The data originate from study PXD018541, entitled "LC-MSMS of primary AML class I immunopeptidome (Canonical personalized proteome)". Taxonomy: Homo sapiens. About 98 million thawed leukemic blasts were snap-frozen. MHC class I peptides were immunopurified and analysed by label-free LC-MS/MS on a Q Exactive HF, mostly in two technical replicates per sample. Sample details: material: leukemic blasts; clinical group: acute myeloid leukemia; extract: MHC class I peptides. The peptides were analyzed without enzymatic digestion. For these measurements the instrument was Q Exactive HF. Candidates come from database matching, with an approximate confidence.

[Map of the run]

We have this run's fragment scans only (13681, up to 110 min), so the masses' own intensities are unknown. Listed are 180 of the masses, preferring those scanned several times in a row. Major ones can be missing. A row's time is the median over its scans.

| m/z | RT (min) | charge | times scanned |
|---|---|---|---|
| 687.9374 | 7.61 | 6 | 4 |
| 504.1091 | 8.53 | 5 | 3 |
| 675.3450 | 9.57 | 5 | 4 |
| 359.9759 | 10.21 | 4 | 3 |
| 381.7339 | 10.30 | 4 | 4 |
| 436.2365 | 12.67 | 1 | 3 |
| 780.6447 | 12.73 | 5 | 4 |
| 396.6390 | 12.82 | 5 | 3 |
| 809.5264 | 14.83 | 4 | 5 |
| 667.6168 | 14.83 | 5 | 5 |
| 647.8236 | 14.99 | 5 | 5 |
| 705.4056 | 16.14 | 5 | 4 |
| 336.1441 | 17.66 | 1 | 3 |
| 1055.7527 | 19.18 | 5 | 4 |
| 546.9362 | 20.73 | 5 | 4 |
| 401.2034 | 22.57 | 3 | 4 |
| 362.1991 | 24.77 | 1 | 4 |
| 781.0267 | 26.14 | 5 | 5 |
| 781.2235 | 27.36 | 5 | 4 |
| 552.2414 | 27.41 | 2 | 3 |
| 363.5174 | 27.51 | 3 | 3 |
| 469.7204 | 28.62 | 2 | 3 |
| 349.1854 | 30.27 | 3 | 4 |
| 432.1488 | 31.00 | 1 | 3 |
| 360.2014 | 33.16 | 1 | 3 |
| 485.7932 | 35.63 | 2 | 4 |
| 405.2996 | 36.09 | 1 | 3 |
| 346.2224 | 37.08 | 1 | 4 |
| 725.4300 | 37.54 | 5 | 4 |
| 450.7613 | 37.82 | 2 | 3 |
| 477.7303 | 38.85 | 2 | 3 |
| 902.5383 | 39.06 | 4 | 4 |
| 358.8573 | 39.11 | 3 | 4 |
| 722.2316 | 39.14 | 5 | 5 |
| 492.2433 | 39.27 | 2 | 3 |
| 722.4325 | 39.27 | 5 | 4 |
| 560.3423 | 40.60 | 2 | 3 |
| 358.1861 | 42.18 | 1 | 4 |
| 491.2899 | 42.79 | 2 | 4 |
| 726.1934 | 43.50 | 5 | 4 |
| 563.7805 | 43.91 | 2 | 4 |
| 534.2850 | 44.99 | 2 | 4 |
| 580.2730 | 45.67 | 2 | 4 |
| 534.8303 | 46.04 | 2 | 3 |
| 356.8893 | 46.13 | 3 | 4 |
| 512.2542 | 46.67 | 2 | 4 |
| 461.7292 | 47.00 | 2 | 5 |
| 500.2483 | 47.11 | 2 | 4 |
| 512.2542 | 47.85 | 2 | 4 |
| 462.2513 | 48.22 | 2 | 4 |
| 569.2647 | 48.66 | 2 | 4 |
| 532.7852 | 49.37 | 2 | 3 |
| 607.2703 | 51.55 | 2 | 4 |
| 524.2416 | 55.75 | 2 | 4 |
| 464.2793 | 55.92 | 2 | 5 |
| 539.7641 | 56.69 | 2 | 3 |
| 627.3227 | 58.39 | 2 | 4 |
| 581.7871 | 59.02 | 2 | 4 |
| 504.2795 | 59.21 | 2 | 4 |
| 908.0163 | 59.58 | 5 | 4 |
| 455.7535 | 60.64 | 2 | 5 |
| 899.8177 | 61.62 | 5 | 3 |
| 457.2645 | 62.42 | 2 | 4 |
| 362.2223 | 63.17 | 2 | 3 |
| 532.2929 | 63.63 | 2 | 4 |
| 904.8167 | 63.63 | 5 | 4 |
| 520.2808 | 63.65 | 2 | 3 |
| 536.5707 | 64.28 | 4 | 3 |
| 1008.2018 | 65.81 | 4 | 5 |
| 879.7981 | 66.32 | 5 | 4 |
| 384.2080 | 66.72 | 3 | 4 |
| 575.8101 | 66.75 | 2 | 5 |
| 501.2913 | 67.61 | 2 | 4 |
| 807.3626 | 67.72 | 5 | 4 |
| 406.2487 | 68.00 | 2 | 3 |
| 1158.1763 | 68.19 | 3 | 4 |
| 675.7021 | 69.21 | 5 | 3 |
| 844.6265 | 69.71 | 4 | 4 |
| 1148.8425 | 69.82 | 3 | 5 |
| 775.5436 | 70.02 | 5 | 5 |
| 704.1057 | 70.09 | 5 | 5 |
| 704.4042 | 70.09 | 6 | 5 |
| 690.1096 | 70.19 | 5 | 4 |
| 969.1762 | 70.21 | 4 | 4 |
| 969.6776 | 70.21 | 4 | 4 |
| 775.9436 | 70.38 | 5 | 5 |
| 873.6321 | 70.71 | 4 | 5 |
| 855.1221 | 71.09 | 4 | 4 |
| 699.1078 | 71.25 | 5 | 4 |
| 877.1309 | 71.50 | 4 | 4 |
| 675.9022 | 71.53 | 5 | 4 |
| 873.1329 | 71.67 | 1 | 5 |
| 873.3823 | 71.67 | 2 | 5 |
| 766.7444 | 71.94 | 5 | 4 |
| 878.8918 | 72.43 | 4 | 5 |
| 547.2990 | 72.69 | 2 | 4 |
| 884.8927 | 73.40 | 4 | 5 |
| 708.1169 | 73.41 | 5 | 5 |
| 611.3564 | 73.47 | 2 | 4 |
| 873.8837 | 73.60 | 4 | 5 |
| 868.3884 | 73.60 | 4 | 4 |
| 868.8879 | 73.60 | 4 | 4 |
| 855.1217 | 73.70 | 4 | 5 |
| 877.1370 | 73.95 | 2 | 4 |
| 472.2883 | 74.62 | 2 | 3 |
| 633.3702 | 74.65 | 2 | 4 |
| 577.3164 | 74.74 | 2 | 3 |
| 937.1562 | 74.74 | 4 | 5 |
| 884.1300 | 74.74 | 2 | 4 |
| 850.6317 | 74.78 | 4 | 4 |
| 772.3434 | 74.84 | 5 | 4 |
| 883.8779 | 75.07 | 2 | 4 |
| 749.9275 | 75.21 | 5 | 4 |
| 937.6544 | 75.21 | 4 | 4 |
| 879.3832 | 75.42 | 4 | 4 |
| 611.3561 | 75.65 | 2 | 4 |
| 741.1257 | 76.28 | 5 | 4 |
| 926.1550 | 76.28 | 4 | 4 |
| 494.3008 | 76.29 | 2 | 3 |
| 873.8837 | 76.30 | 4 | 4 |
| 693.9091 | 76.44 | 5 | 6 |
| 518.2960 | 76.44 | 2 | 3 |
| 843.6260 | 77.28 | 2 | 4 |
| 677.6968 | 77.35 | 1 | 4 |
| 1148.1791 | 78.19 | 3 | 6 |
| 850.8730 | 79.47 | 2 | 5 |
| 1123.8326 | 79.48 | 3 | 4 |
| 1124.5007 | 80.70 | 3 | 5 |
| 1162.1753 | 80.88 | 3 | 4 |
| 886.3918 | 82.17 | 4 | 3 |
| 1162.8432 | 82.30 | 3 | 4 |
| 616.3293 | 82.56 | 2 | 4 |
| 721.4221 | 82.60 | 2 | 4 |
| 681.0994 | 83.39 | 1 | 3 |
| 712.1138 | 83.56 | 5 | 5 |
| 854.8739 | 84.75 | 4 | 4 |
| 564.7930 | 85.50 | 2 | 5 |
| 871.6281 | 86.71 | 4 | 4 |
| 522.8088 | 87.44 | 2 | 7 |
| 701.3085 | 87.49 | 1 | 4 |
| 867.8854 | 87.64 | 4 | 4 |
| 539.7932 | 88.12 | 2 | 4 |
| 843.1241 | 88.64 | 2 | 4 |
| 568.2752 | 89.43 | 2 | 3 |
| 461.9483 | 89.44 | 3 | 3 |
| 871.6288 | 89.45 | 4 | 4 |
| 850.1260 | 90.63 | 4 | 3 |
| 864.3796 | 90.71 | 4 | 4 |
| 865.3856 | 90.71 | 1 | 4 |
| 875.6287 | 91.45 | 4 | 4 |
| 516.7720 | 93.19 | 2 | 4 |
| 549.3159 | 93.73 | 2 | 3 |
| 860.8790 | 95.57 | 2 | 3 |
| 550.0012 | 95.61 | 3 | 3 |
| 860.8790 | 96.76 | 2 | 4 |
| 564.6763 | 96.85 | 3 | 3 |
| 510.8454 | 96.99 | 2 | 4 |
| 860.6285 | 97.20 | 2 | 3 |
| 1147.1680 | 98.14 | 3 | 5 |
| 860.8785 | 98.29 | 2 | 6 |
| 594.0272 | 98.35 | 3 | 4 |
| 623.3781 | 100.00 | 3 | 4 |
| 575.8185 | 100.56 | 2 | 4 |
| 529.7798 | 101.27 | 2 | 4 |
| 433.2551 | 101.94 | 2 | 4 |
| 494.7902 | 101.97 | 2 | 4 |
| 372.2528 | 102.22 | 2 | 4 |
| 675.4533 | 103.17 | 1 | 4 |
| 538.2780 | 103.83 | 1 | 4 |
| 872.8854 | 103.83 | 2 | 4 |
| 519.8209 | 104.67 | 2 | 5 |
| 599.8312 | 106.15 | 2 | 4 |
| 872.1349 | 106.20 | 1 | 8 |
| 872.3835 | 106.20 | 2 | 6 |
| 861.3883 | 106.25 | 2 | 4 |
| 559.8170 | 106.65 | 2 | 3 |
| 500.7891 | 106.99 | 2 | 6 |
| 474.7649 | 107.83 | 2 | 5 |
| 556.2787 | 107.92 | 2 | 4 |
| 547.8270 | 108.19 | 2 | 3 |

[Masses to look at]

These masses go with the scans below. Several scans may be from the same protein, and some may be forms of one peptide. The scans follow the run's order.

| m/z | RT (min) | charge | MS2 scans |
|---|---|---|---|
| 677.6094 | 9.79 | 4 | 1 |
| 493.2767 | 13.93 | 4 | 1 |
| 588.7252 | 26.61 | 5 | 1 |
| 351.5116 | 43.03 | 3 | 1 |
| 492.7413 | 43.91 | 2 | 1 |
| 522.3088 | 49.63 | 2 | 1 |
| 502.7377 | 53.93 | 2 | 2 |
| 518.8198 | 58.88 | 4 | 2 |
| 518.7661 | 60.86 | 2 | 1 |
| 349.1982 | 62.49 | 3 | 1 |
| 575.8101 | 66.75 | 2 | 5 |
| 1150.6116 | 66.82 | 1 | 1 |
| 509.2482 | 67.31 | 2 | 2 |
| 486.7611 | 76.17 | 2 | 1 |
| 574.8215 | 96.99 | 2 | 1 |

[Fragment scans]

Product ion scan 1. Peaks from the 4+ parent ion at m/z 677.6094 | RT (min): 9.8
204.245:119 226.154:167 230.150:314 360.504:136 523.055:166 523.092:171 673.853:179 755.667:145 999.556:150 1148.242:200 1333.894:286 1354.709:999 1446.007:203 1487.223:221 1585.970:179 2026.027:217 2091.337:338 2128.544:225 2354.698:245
Suggested sequence: no confident match

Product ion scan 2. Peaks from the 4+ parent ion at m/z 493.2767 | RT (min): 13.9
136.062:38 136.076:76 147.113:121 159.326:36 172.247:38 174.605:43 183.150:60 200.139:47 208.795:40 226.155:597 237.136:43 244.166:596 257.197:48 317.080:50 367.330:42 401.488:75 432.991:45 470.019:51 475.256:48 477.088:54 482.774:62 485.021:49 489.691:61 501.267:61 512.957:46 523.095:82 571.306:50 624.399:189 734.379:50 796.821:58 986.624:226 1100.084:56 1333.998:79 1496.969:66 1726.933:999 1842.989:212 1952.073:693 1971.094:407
Suggested sequence: no reliable match

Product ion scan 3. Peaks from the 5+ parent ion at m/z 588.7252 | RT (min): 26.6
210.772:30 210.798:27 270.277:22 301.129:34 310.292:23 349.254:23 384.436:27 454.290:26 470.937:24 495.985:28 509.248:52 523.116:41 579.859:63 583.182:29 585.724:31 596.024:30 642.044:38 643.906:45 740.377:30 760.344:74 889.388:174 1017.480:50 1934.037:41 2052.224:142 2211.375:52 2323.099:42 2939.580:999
Suggested sequence: KARRKLIYEKAKHYHKEYRQMY (90%)
Source protein: Large ribosomal subunit protein uL30 (RPL7, P18124)
Peak labels:
210.772 30 ?
210.798 27 ?
270.277 22 ?
301.129 34 ?
310.292 23 ?
349.254 23 ?
384.436 27 ?
454.290 26 ?
470.937 24 ?
495.985 28 b12+++
509.248 52 y7++
523.116 41 ?
579.859 63 b9++
583.182 29 ?
585.724 31 ?
596.024 30 b14+++
642.044 38 ?
643.906 45 b10++
740.377 30 ?
760.344 74 y5+
889.388 174 y6+
1017.480 50 y7+
1934.037 41 ?
2052.224 142 ?
2211.375 52 ?
2323.099 42 ?
2939.580 999 parent+

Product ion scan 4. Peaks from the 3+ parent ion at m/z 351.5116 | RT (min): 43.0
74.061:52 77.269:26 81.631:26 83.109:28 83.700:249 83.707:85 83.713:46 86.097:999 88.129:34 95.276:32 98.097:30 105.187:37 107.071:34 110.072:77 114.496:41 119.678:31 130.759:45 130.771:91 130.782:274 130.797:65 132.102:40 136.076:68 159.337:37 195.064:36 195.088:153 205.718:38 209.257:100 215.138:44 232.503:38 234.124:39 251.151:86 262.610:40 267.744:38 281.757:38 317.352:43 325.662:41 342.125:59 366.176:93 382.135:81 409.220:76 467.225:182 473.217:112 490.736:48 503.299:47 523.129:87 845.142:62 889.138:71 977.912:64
Suggested sequence: IHDTLGHM[Oxidation]L (99%)
Source protein: HEAT repeat-containing protein 5B (HEATR5B, Q9P2D3)
Peak labels:
74.061 52 T immonium
77.269 26 ?
81.631 26 ?
83.109 28 ?
83.700 249 ?
83.707 85 ?
83.713 46 ?
86.097 999 L/I immonium
88.129 34 ?
95.276 32 ?
98.097 30 ?
105.187 37 ?
107.071 34 ?
110.072 77 H immonium
114.496 41 ?
119.678 31 ?
130.759 45 ?
130.771 91 ?
130.782 274 ?
130.797 65 ?
132.102 40 y1+
136.076 68 ?
159.337 37 ?
195.064 36 ?
195.088 153 ?
205.718 38 ?
209.257 100 ?
215.138 44 y2-CH4SO+
232.503 38 ?
234.124 39 ?
251.151 86 b2+
262.610 40 ?
267.744 38 ?
281.757 38 ?
317.352 43 ?
325.662 41 ?
342.125 59 GHM[Oxidation] internal
366.176 93 b3+
382.135 81 ?
409.220 76 y4-CH4SO+
467.225 182 b4+
473.217 112 y4+
490.736 48 ?
503.299 47 ?
523.129 87 ?
845.142 62 ?
889.138 71 ?
977.912 64 ?

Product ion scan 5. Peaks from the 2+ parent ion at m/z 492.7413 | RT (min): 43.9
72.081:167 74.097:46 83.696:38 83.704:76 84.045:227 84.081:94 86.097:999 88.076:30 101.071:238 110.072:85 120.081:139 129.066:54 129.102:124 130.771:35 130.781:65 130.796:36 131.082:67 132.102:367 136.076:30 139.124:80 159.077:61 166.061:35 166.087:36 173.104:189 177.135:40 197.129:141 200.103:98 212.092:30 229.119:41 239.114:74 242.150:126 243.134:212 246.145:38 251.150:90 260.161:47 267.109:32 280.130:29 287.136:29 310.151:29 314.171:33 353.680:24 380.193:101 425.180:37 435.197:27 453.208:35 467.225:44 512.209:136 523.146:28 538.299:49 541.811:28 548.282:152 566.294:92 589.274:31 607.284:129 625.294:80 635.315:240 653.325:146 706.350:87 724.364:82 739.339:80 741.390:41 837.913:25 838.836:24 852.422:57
Suggested sequence: THADSLNNL (99%)
Source protein: UDP-N-acetylglucosamine--peptide N-acetylglucosaminyltransferase 110 kDa subunit (OGT, O15294)
Peak labels:
72.081 167 ?
74.097 46 ?
83.696 38 ?
83.704 76 ?
84.045 227 ?
84.081 94 ?
86.097 999 L/I immonium
88.076 30 ?
101.071 238 ?
110.072 85 H immonium
120.081 139 ?
129.066 54 ?
129.102 124 ?
130.771 35 ?
130.781 65 ?
130.796 36 ?
131.082 67 ?
132.102 367 y1+
136.076 30 ?
139.124 80 ?
159.077 61 ?
166.061 35 ?
166.087 36 ?
173.104 189 ?
177.135 40 ?
197.129 141 ?
200.103 98 ?
212.092 30 ?
229.119 41 y2-NH3+
239.114 74 b2+
242.150 126 ?
243.134 212 ?
246.145 38 y2+
251.150 90 ?
260.161 47 ?
267.109 32 ?
280.130 29 ?
287.136 29 ?
310.151 29 b3+
314.171 33 ?
353.680 24 ?
380.193 101 ?
425.180 37 b4+
435.197 27 ?
453.208 35 ?
467.225 44 ?
512.209 136 b5+
523.146 28 ?
538.299 49 ?
541.811 28 ?
548.282 152 ?
566.294 92 ?
589.274 31 ?
607.284 129 b6-H2O+
625.294 80 b6+
635.315 240 ?
653.325 146 ?
706.350 87 ?
724.364 82 ?
739.339 80 b7+
741.390 41 ?
837.913 25 ?
838.836 24 ?
852.422 57 ?

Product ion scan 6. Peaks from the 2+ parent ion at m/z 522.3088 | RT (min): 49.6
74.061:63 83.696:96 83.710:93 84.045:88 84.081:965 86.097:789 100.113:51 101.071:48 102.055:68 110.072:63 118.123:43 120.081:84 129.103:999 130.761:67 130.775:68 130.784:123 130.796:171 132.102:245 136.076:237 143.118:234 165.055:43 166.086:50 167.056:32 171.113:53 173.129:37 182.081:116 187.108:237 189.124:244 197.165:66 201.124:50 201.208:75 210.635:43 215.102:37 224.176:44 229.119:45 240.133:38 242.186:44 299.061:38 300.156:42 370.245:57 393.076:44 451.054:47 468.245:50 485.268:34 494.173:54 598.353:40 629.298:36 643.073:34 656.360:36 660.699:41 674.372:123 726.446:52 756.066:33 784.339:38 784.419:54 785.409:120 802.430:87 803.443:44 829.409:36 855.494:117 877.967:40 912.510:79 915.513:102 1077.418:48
Suggested sequence: KLQKDLEGL (98%)
Source protein: Myosin-9 (MYH9, P35579)
Peak labels:
74.061 63 ?
83.696 96 ?
83.710 93 ?
84.045 88 E-H2O immonium
84.081 965 K-NH3 immonium
86.097 789 L/I immonium
100.113 51 ?
101.071 48 Q immonium
102.055 68 E immonium
110.072 63 ?
118.123 43 ?
120.081 84 ?
129.103 999 ?
130.761 67 ?
130.775 68 ?
130.784 123 ?
130.796 171 ?
132.102 245 y1+
136.076 237 ?
143.118 234 ?
165.055 43 ?
166.086 50 ?
167.056 32 ?
171.113 53 y2-H2O+
173.129 37 ?
182.081 116 ?
187.108 237 ?
189.124 244 y2+
197.165 66 ?
201.124 50 ?
201.208 75 ?
210.635 43 ?
215.102 37 ?
224.176 44 b2-H2O+
229.119 45 ?
240.133 38 ?
242.186 44 b2+
299.061 38 ?
300.156 42 y3-H2O+
370.245 57 b3+
393.076 44 ?
451.054 47 ?
468.245 50 ?
485.268 34 ?
494.173 54 ?
598.353 40 ?
629.298 36 ?
643.073 34 ?
656.360 36 y6-H2O+
660.699 41 ?
674.372 123 y6+
726.446 52 b6+
756.066 33 ?
784.339 38 ?
784.419 54 y7-H2O+
785.409 120 y7-NH3+
802.430 87 y7+
803.443 44 ?
829.409 36 ?
855.494 117 b7+
877.967 40 ?
912.510 79 b8+
915.513 102 y8+
1077.418 48 ?

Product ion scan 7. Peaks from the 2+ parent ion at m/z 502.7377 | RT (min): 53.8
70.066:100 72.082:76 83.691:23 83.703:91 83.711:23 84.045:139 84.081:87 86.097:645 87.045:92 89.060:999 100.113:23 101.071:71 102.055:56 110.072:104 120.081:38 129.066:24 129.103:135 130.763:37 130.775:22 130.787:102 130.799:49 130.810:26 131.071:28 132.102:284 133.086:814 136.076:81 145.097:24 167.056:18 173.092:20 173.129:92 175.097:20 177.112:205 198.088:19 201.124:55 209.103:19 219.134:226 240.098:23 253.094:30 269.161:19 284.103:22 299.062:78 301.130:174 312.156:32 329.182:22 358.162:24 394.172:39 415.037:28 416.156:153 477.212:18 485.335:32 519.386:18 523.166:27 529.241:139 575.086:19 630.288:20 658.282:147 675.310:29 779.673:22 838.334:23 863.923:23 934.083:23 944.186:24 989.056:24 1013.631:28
Suggested sequence: YHDLEQSI (99%)
Source protein: Protein kinase C and casein kinase substrate in neurons protein 2 (PACSIN2, Q9UNF0)
Peak labels:
70.066 100 ?
72.082 76 ?
83.691 23 ?
83.703 91 ?
83.711 23 ?
84.045 139 E-H2O immonium
84.081 87 ?
86.097 645 L/I immonium
87.045 92 ?
89.060 999 ?
100.113 23 ?
101.071 71 Q immonium
102.055 56 E immonium
110.072 104 H immonium
120.081 38 ?
129.066 24 ?
129.103 135 ?
130.763 37 ?
130.775 22 ?
130.787 102 ?
130.799 49 ?
130.810 26 ?
131.071 28 ?
132.102 284 y1+
133.086 814 ?
136.076 81 Y immonium
145.097 24 ?
167.056 18 ?
173.092 20 ?
173.129 92 ?
175.097 20 ?
177.112 205 ?
198.088 19 ?
201.124 55 y2-H2O+
209.103 19 ?
219.134 226 y2+
240.098 23 ?
253.094 30 ?
269.161 19 ?
284.103 22 ?
299.062 78 ?
301.130 174 b2+
312.156 32 ?
329.182 22 y3-H2O+
358.162 24 DLE internal
394.172 39 ?
415.037 28 ?
416.156 153 b3+
477.212 18 ?
485.335 32 ?
519.386 18 ?
523.166 27 ?
529.241 139 b4+
575.086 19 ?
630.288 20 a5+
658.282 147 b5+
675.310 29 ?
779.673 22 ?
838.334 23 ?
863.923 23 ?
934.083 23 ?
944.186 24 ?
989.056 24 ?
1013.631 28 ?

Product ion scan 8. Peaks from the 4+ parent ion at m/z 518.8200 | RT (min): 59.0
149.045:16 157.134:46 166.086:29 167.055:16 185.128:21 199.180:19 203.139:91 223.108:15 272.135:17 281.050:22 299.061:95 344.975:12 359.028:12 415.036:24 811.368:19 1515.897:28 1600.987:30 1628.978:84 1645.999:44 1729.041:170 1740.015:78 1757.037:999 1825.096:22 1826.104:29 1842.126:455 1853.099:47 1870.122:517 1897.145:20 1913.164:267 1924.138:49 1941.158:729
Suggested sequence: RDNKKTRIIPRHLQLAI (90%)
Source protein: Histone H2A type 1-D (H2AC7, P20671) (or a close relative)
Peak labels:
149.045 16 ?
157.134 46 ?
166.086 29 ?
167.055 16 ?
185.128 21 y2-H2O+
199.180 19 ?
203.139 91 y2+
223.108 15 ?
272.135 17 b2+
281.050 22 ?
299.061 95 ?
344.975 12 ?
359.028 12 ?
415.036 24 ?
811.368 19 ?
1515.897 28 b12+
1600.987 30 a13+
1628.978 84 b13+
1645.999 44 ?
1729.041 170 a14+
1740.015 78 b14-NH3+
1757.037 999 b14+
1825.096 22 ?
1826.104 29 ?
1842.126 455 a15+
1853.099 47 b15-NH3+
1870.122 517 b15+
1897.145 20 ?
1913.164 267 a16+
1924.138 49 b16-NH3+
1941.158 729 b16+

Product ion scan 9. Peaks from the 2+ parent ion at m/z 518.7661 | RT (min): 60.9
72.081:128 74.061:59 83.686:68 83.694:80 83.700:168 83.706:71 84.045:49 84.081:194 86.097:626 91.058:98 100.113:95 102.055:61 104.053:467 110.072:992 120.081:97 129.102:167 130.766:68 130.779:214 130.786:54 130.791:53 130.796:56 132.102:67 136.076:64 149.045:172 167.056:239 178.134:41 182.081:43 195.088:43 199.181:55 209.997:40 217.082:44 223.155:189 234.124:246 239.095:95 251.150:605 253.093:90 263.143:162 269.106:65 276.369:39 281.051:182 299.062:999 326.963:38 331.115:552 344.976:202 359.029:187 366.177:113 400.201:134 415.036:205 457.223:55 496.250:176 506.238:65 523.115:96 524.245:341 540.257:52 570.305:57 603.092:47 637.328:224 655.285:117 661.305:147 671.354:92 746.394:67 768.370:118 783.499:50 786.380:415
Compared with scan 4, the neutral mass is about 16.00 Da lighter. Recurring here: scan 4's b2+, b3+ and y1+. Moved by the same mass: scan 4's y4+ to 457.223.
Suggested sequence: IHDTLGHML (99%)
Source protein: HEAT repeat-containing protein 5B (HEATR5B, Q9P2D3)
Peak labels:
72.081 128 ?
74.061 59 T immonium
83.686 68 ?
83.694 80 ?
83.700 168 ?
83.706 71 ?
84.045 49 ?
84.081 194 ?
86.097 626 L/I immonium
91.058 98 ?
100.113 95 ?
102.055 61 ?
104.053 467 M immonium
110.072 992 H immonium
120.081 97 ?
129.102 167 ?
130.766 68 ?
130.779 214 ?
130.786 54 ?
130.791 53 ?
130.796 56 ?
132.102 67 y1+
136.076 64 ?
149.045 172 ?
167.056 239 ?
178.134 41 ?
182.081 43 ?
195.088 43 ?
199.181 55 ?
209.997 40 ?
217.082 44 ?
223.155 189 a2+
234.124 246 ?
239.095 95 ?
251.150 605 b2+
253.093 90 ?
263.143 162 y2+
269.106 65 ?
276.369 39 ?
281.051 182 ?
299.062 999 ?
326.963 38 ?
331.115 552 ?
344.976 202 ?
359.029 187 ?
366.177 113 b3+
400.201 134 y3+
415.036 205 ?
457.223 55 y4+
496.250 176 ?
506.238 65 ?
523.115 96 ?
524.245 341 ?
540.257 52 ?
570.305 57 y5+
603.092 47 ?
637.328 224 b6+
655.285 117 ?
661.305 147 ?
671.354 92 y6+
746.394 67 ?
768.370 118 y7-H2O+
783.499 50 ?
786.380 415 y7+

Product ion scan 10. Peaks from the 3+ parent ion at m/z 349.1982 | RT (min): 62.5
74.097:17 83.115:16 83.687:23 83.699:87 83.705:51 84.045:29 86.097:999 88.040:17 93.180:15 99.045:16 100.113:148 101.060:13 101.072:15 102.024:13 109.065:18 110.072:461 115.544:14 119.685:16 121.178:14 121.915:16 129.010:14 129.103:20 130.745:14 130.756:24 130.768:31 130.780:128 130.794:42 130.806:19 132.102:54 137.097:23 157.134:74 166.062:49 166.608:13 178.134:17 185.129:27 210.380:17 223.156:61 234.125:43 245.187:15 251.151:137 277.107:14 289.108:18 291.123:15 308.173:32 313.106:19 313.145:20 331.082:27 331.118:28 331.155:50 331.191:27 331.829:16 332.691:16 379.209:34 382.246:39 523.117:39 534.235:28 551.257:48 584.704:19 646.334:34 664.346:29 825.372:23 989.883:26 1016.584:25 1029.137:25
Suggested sequence: IHQDGIHIL (99%)
Source protein: UDP-N-acetylglucosamine--peptide N-acetylglucosaminyltransferase 110 kDa subunit (OGT, O15294)
Peak labels:
74.097 17 ?
83.115 16 ?
83.687 23 ?
83.699 87 ?
83.705 51 ?
84.045 29 Q-NH3 immonium
86.097 999 L/I immonium
88.040 17 D immonium
93.180 15 ?
99.045 16 ?
100.113 148 ?
101.060 13 ?
101.072 15 Q immonium
102.024 13 ?
109.065 18 ?
110.072 461 H immonium
115.544 14 ?
119.685 16 ?
121.178 14 ?
121.915 16 ?
129.010 14 ?
129.103 20 ?
130.745 14 ?
130.756 24 ?
130.768 31 ?
130.780 128 ?
130.794 42 ?
130.806 19 ?
132.102 54 y1+
137.097 23 ?
157.134 74 ?
166.062 49 ?
166.608 13 ?
178.134 17 ?
185.129 27 ?
210.380 17 ?
223.156 61 a2+
234.125 43 ?
245.187 15 y2+
251.151 137 b2+
277.107 14 ?
289.108 18 ?
291.123 15 ?
308.173 32 GIH internal
313.106 19 ?
313.145 20 ?
331.082 27 ?
331.118 28 ?
331.155 50 ?
331.191 27 ?
331.829 16 ?
332.691 16 ?
379.209 34 b3+
382.246 39 y3+
523.117 39 ?
534.235 28 b5-NH3+
551.257 48 b5+
584.704 19 ?
646.334 34 b6-H2O+
664.346 29 b6+
825.372 23 ?
989.883 26 ?
1016.584 25 ?
1029.137 25 ?

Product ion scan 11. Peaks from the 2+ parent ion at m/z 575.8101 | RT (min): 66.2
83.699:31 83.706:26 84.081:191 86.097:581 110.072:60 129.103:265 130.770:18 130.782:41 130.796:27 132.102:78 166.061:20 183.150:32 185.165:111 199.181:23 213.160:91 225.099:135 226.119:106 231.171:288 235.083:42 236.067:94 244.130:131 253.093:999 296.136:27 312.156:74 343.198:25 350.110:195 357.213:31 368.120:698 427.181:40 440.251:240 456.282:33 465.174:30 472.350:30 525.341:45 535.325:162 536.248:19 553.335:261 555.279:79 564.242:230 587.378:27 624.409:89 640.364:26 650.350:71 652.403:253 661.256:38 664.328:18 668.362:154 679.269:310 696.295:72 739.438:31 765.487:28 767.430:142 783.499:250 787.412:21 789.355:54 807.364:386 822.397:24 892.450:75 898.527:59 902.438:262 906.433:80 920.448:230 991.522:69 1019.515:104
Suggested sequence: DHDPVDKIVL (99%)
Source protein: Heterogeneous nuclear ribonucleoproteins A2/B1 (HNRNPA2B1, P22626)
Peak labels:
83.699 31 ?
83.706 26 ?
84.081 191 K-NH3 immonium
86.097 581 L/I immonium
110.072 60 H immonium
129.103 265 ?
130.770 18 ?
130.782 41 ?
130.796 27 ?
132.102 78 y1+
166.061 20 ?
183.150 32 ?
185.165 111 ?
199.181 23 ?
213.160 91 y2-H2O+
225.099 135 a2+
226.119 106 ?
231.171 288 y2+
235.083 42 b2-H2O+
236.067 94 ?
244.130 131 DK internal
253.093 999 b2+
296.136 27 ?
312.156 74 DPV internal
343.198 25 VDK internal
350.110 195 b3-H2O+
357.213 31 DKI internal
368.120 698 b3+
427.181 40 DPVD internal
440.251 240 PVDK internal
456.282 33 VDKI internal
465.174 30 b4+
472.350 30 y4+
525.341 45 ?
535.325 162 ?
536.248 19 a5+
553.335 261 PVDKI internal
555.279 79 ?
564.242 230 b5+
587.378 27 y5+
624.409 89 ?
640.364 26 ?
650.350 71 ?
652.403 253 PVDKIV internal
661.256 38 b6-H2O+
664.328 18 ?
668.362 154 ?
679.269 310 b6+
696.295 72 ?
739.438 31 ?
765.487 28 y7-H2O+
767.430 142 ?
783.499 250 y7+
787.412 21 ?
789.355 54 b7-H2O+
807.364 386 b7+
822.397 24 ?
892.450 75 a8+
898.527 59 y8+
902.438 262 b8-H2O+
906.433 80 ?
920.448 230 b8+
991.522 69 a9+
1019.515 104 b9+

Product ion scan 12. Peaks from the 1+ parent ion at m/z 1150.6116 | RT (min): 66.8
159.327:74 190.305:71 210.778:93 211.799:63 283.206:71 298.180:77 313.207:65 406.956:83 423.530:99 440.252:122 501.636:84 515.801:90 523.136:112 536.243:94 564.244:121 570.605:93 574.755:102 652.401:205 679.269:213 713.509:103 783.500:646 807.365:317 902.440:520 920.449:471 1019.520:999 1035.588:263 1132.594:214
The same neutral mass as scan 11, at another charge. Shared peaks include scan 11's b5+, b6+, b7+, b8+, b9+ and y7+.
Suggested sequence: DHDPVDKIVL (99%)
Source protein: Heterogeneous nuclear ribonucleoproteins A2/B1 (HNRNPA2B1, P22626)
Peak labels:
159.327 74 ?
190.305 71 ?
210.778 93 ?
211.799 63 ?
283.206 71 ?
298.180 77 ?
313.207 65 ?
406.956 83 ?
423.530 99 ?
440.252 122 PVDK internal
501.636 84 ?
515.801 90 ?
523.136 112 ?
536.243 94 ?
564.244 121 b5+
570.605 93 ?
574.755 102 ?
652.401 205 PVDKIV internal
679.269 213 b6+
713.509 103 ?
783.500 646 y7+
807.365 317 b7+
902.440 520 b8-H2O+
920.449 471 b8+
1019.520 999 b9+
1035.588 263 y9+
1132.594 214 parent-H2O+

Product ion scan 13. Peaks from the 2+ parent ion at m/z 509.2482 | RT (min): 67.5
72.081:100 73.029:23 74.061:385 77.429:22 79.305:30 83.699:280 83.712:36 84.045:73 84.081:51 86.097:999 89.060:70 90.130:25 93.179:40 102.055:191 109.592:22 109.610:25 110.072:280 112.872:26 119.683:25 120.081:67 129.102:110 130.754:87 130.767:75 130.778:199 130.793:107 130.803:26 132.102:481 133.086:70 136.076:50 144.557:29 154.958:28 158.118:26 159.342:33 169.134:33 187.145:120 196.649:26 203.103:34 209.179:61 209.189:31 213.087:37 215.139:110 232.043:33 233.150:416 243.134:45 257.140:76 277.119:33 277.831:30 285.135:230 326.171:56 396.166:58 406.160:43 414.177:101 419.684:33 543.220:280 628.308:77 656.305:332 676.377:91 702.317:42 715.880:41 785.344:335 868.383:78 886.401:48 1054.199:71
Suggested sequence: HFEELETI (95%)
Source protein: SWI/SNF complex subunit SMARCC2 (SMARCC2, Q8TAQ2) (or a close relative)
Peak labels:
72.081 100 ?
73.029 23 ?
74.061 385 T immonium
77.429 22 ?
79.305 30 ?
83.699 280 ?
83.712 36 ?
84.045 73 E-H2O immonium
84.081 51 ?
86.097 999 L/I immonium
89.060 70 ?
90.130 25 ?
93.179 40 ?
102.055 191 E immonium
109.592 22 ?
109.610 25 ?
110.072 280 H immonium
112.872 26 ?
119.683 25 ?
120.081 67 F immonium
129.102 110 ?
130.754 87 ?
130.767 75 ?
130.778 199 ?
130.793 107 ?
130.803 26 ?
132.102 481 y1+
133.086 70 ?
136.076 50 ?
144.557 29 ?
154.958 28 ?
158.118 26 ?
159.342 33 ?
169.134 33 ?
187.145 120 ?
196.649 26 ?
203.103 34 ?
209.179 61 ?
209.189 31 ?
213.087 37 ?
215.139 110 y2-H2O+
232.043 33 ?
233.150 416 y2+
243.134 45 EL internal
257.140 76 a2+
277.119 33 FE internal
277.831 30 ?
285.135 230 b2+
326.171 56 ?
396.166 58 b3-H2O+
406.160 43 FEE internal
414.177 101 b3+
419.684 33 ?
543.220 280 b4+
628.308 77 a5+
656.305 332 b5+
676.377 91 ?
702.317 42 ?
715.880 41 ?
785.344 335 b6+
868.383 78 b7-H2O+
886.401 48 b7+
1054.199 71 ?

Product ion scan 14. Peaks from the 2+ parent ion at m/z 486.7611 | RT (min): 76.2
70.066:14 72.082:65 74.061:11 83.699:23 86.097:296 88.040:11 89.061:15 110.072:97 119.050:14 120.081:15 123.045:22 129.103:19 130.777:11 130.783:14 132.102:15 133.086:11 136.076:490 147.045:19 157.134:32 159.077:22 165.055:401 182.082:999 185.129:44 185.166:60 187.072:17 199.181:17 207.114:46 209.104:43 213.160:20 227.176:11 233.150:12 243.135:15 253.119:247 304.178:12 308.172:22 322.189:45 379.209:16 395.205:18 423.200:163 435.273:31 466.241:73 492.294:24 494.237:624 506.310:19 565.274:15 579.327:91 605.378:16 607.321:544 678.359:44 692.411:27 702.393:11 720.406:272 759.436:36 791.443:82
Suggested sequence: DAVHAILAY (95%)
Source protein: Uncharacterized protein C3orf38 (C3orf38, Q5JPI3)
Peak labels:
70.066 14 ?
72.082 65 V immonium
74.061 11 ?
83.699 23 ?
86.097 296 L/I immonium
88.040 11 a1+
89.061 15 ?
110.072 97 H immonium
119.050 14 ?
120.081 15 ?
123.045 22 ?
129.103 19 ?
130.777 11 ?
130.783 14 ?
132.102 15 ?
133.086 11 ?
136.076 490 Y immonium
147.045 19 ?
157.134 32 AI-CO internal
159.077 22 a2+
165.055 401 ?
182.082 999 y1+
185.129 44 AI internal
185.166 60 ?
187.072 17 b2+
199.181 17 IL-CO internal
207.114 46 ?
209.104 43 HA internal
213.160 20 ?
227.176 11 IL internal
233.150 12 ?
243.135 15 ?
253.119 247 y2+
304.178 12 ?
308.172 22 AVH internal
322.189 45 HAI internal
379.209 16 AVHA internal
395.205 18 a4+
423.200 163 b4+
435.273 31 HAIL internal
466.241 73 a5+
492.294 24 ?
494.237 624 b5+
506.310 19 ?
565.274 15 ?
579.327 91 a6+
605.378 16 ?
607.321 544 b6+
678.359 44 ?
692.411 27 a7+
702.393 11 b7-H2O+
720.406 272 b7+
759.436 36 ?
791.443 82 b8+

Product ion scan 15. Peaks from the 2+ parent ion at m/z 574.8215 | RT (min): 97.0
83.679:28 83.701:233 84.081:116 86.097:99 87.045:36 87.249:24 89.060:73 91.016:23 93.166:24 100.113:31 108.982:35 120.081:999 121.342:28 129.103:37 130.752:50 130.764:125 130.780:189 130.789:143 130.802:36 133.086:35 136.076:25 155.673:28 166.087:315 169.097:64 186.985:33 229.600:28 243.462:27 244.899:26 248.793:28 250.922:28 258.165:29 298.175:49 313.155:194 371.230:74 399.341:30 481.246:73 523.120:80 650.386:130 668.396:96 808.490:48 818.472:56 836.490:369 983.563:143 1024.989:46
Suggested sequence: KELPLSPAFF (90%)
Source protein: Pre-B-cell leukemia transcription factor-interacting protein 1 (PBXIP1, Q96AQ6)
Peak labels:
83.679 28 ?
83.701 233 ?
84.081 116 K-NH3 immonium
86.097 99 L/I immonium
87.045 36 ?
87.249 24 ?
89.060 73 ?
91.016 23 ?
93.166 24 ?
100.113 31 ?
108.982 35 ?
120.081 999 F immonium
121.342 28 ?
129.103 37 ?
130.752 50 ?
130.764 125 ?
130.780 189 ?
130.789 143 ?
130.802 36 ?
133.086 35 ?
136.076 25 ?
155.673 28 ?
166.087 315 y1+
169.097 64 PA internal
186.985 33 ?
229.600 28 ?
243.462 27 ?
244.899 26 ?
248.793 28 ?
250.922 28 ?
258.165 29 ?
298.175 49 PLS internal
313.155 194 y2+
371.230 74 b3+
399.341 30 ?
481.246 73 y4+
523.120 80 ?
650.386 130 b6-H2O+
668.396 96 b6+
808.490 48 a8+
818.472 56 b8-H2O+
836.490 369 b8+
983.563 143 b9+
1024.989 46 ?

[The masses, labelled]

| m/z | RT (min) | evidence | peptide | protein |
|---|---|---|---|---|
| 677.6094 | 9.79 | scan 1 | unknown | - |
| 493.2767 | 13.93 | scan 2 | unknown | - |
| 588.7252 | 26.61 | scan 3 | KARRKLIYEKAKHYHKEYRQMY | RPL7 |
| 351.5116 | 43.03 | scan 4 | IHDTLGHM[Oxidation]L | HEATR5B |
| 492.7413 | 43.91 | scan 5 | THADSLNNL | OGT |
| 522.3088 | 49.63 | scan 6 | KLQKDLEGL | MYH9 |
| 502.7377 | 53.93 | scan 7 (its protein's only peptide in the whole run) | YHDLEQSI | PACSIN2 (rests on one peptide) |
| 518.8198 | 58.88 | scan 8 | RDNKKTRIIPRHLQLAI | H2AC7 (or a close relative) |
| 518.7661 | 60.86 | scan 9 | IHDTLGHML | HEATR5B |
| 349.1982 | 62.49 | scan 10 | IHQDGIHIL | OGT |
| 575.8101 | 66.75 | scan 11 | DHDPVDKIVL | HNRNPA2B1 |
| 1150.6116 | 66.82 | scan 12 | DHDPVDKIVL | HNRNPA2B1 |
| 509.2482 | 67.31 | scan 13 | HFEELETI | SMARCC2 (or a close relative) |
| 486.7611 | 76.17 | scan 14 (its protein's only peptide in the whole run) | DAVHAILAY | C3orf38 (rests on one peptide) |
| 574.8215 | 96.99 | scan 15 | KELPLSPAFF | PBXIP1 |

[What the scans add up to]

- Scans 5 and 10: 2 peptides of UDP-N-acetylglucosamine--peptide N-acetylglucosaminyltransferase 110 kDa subunit (OGT, O15294). These scans cover residues 325-333 and 628-636 of its 1046 residues.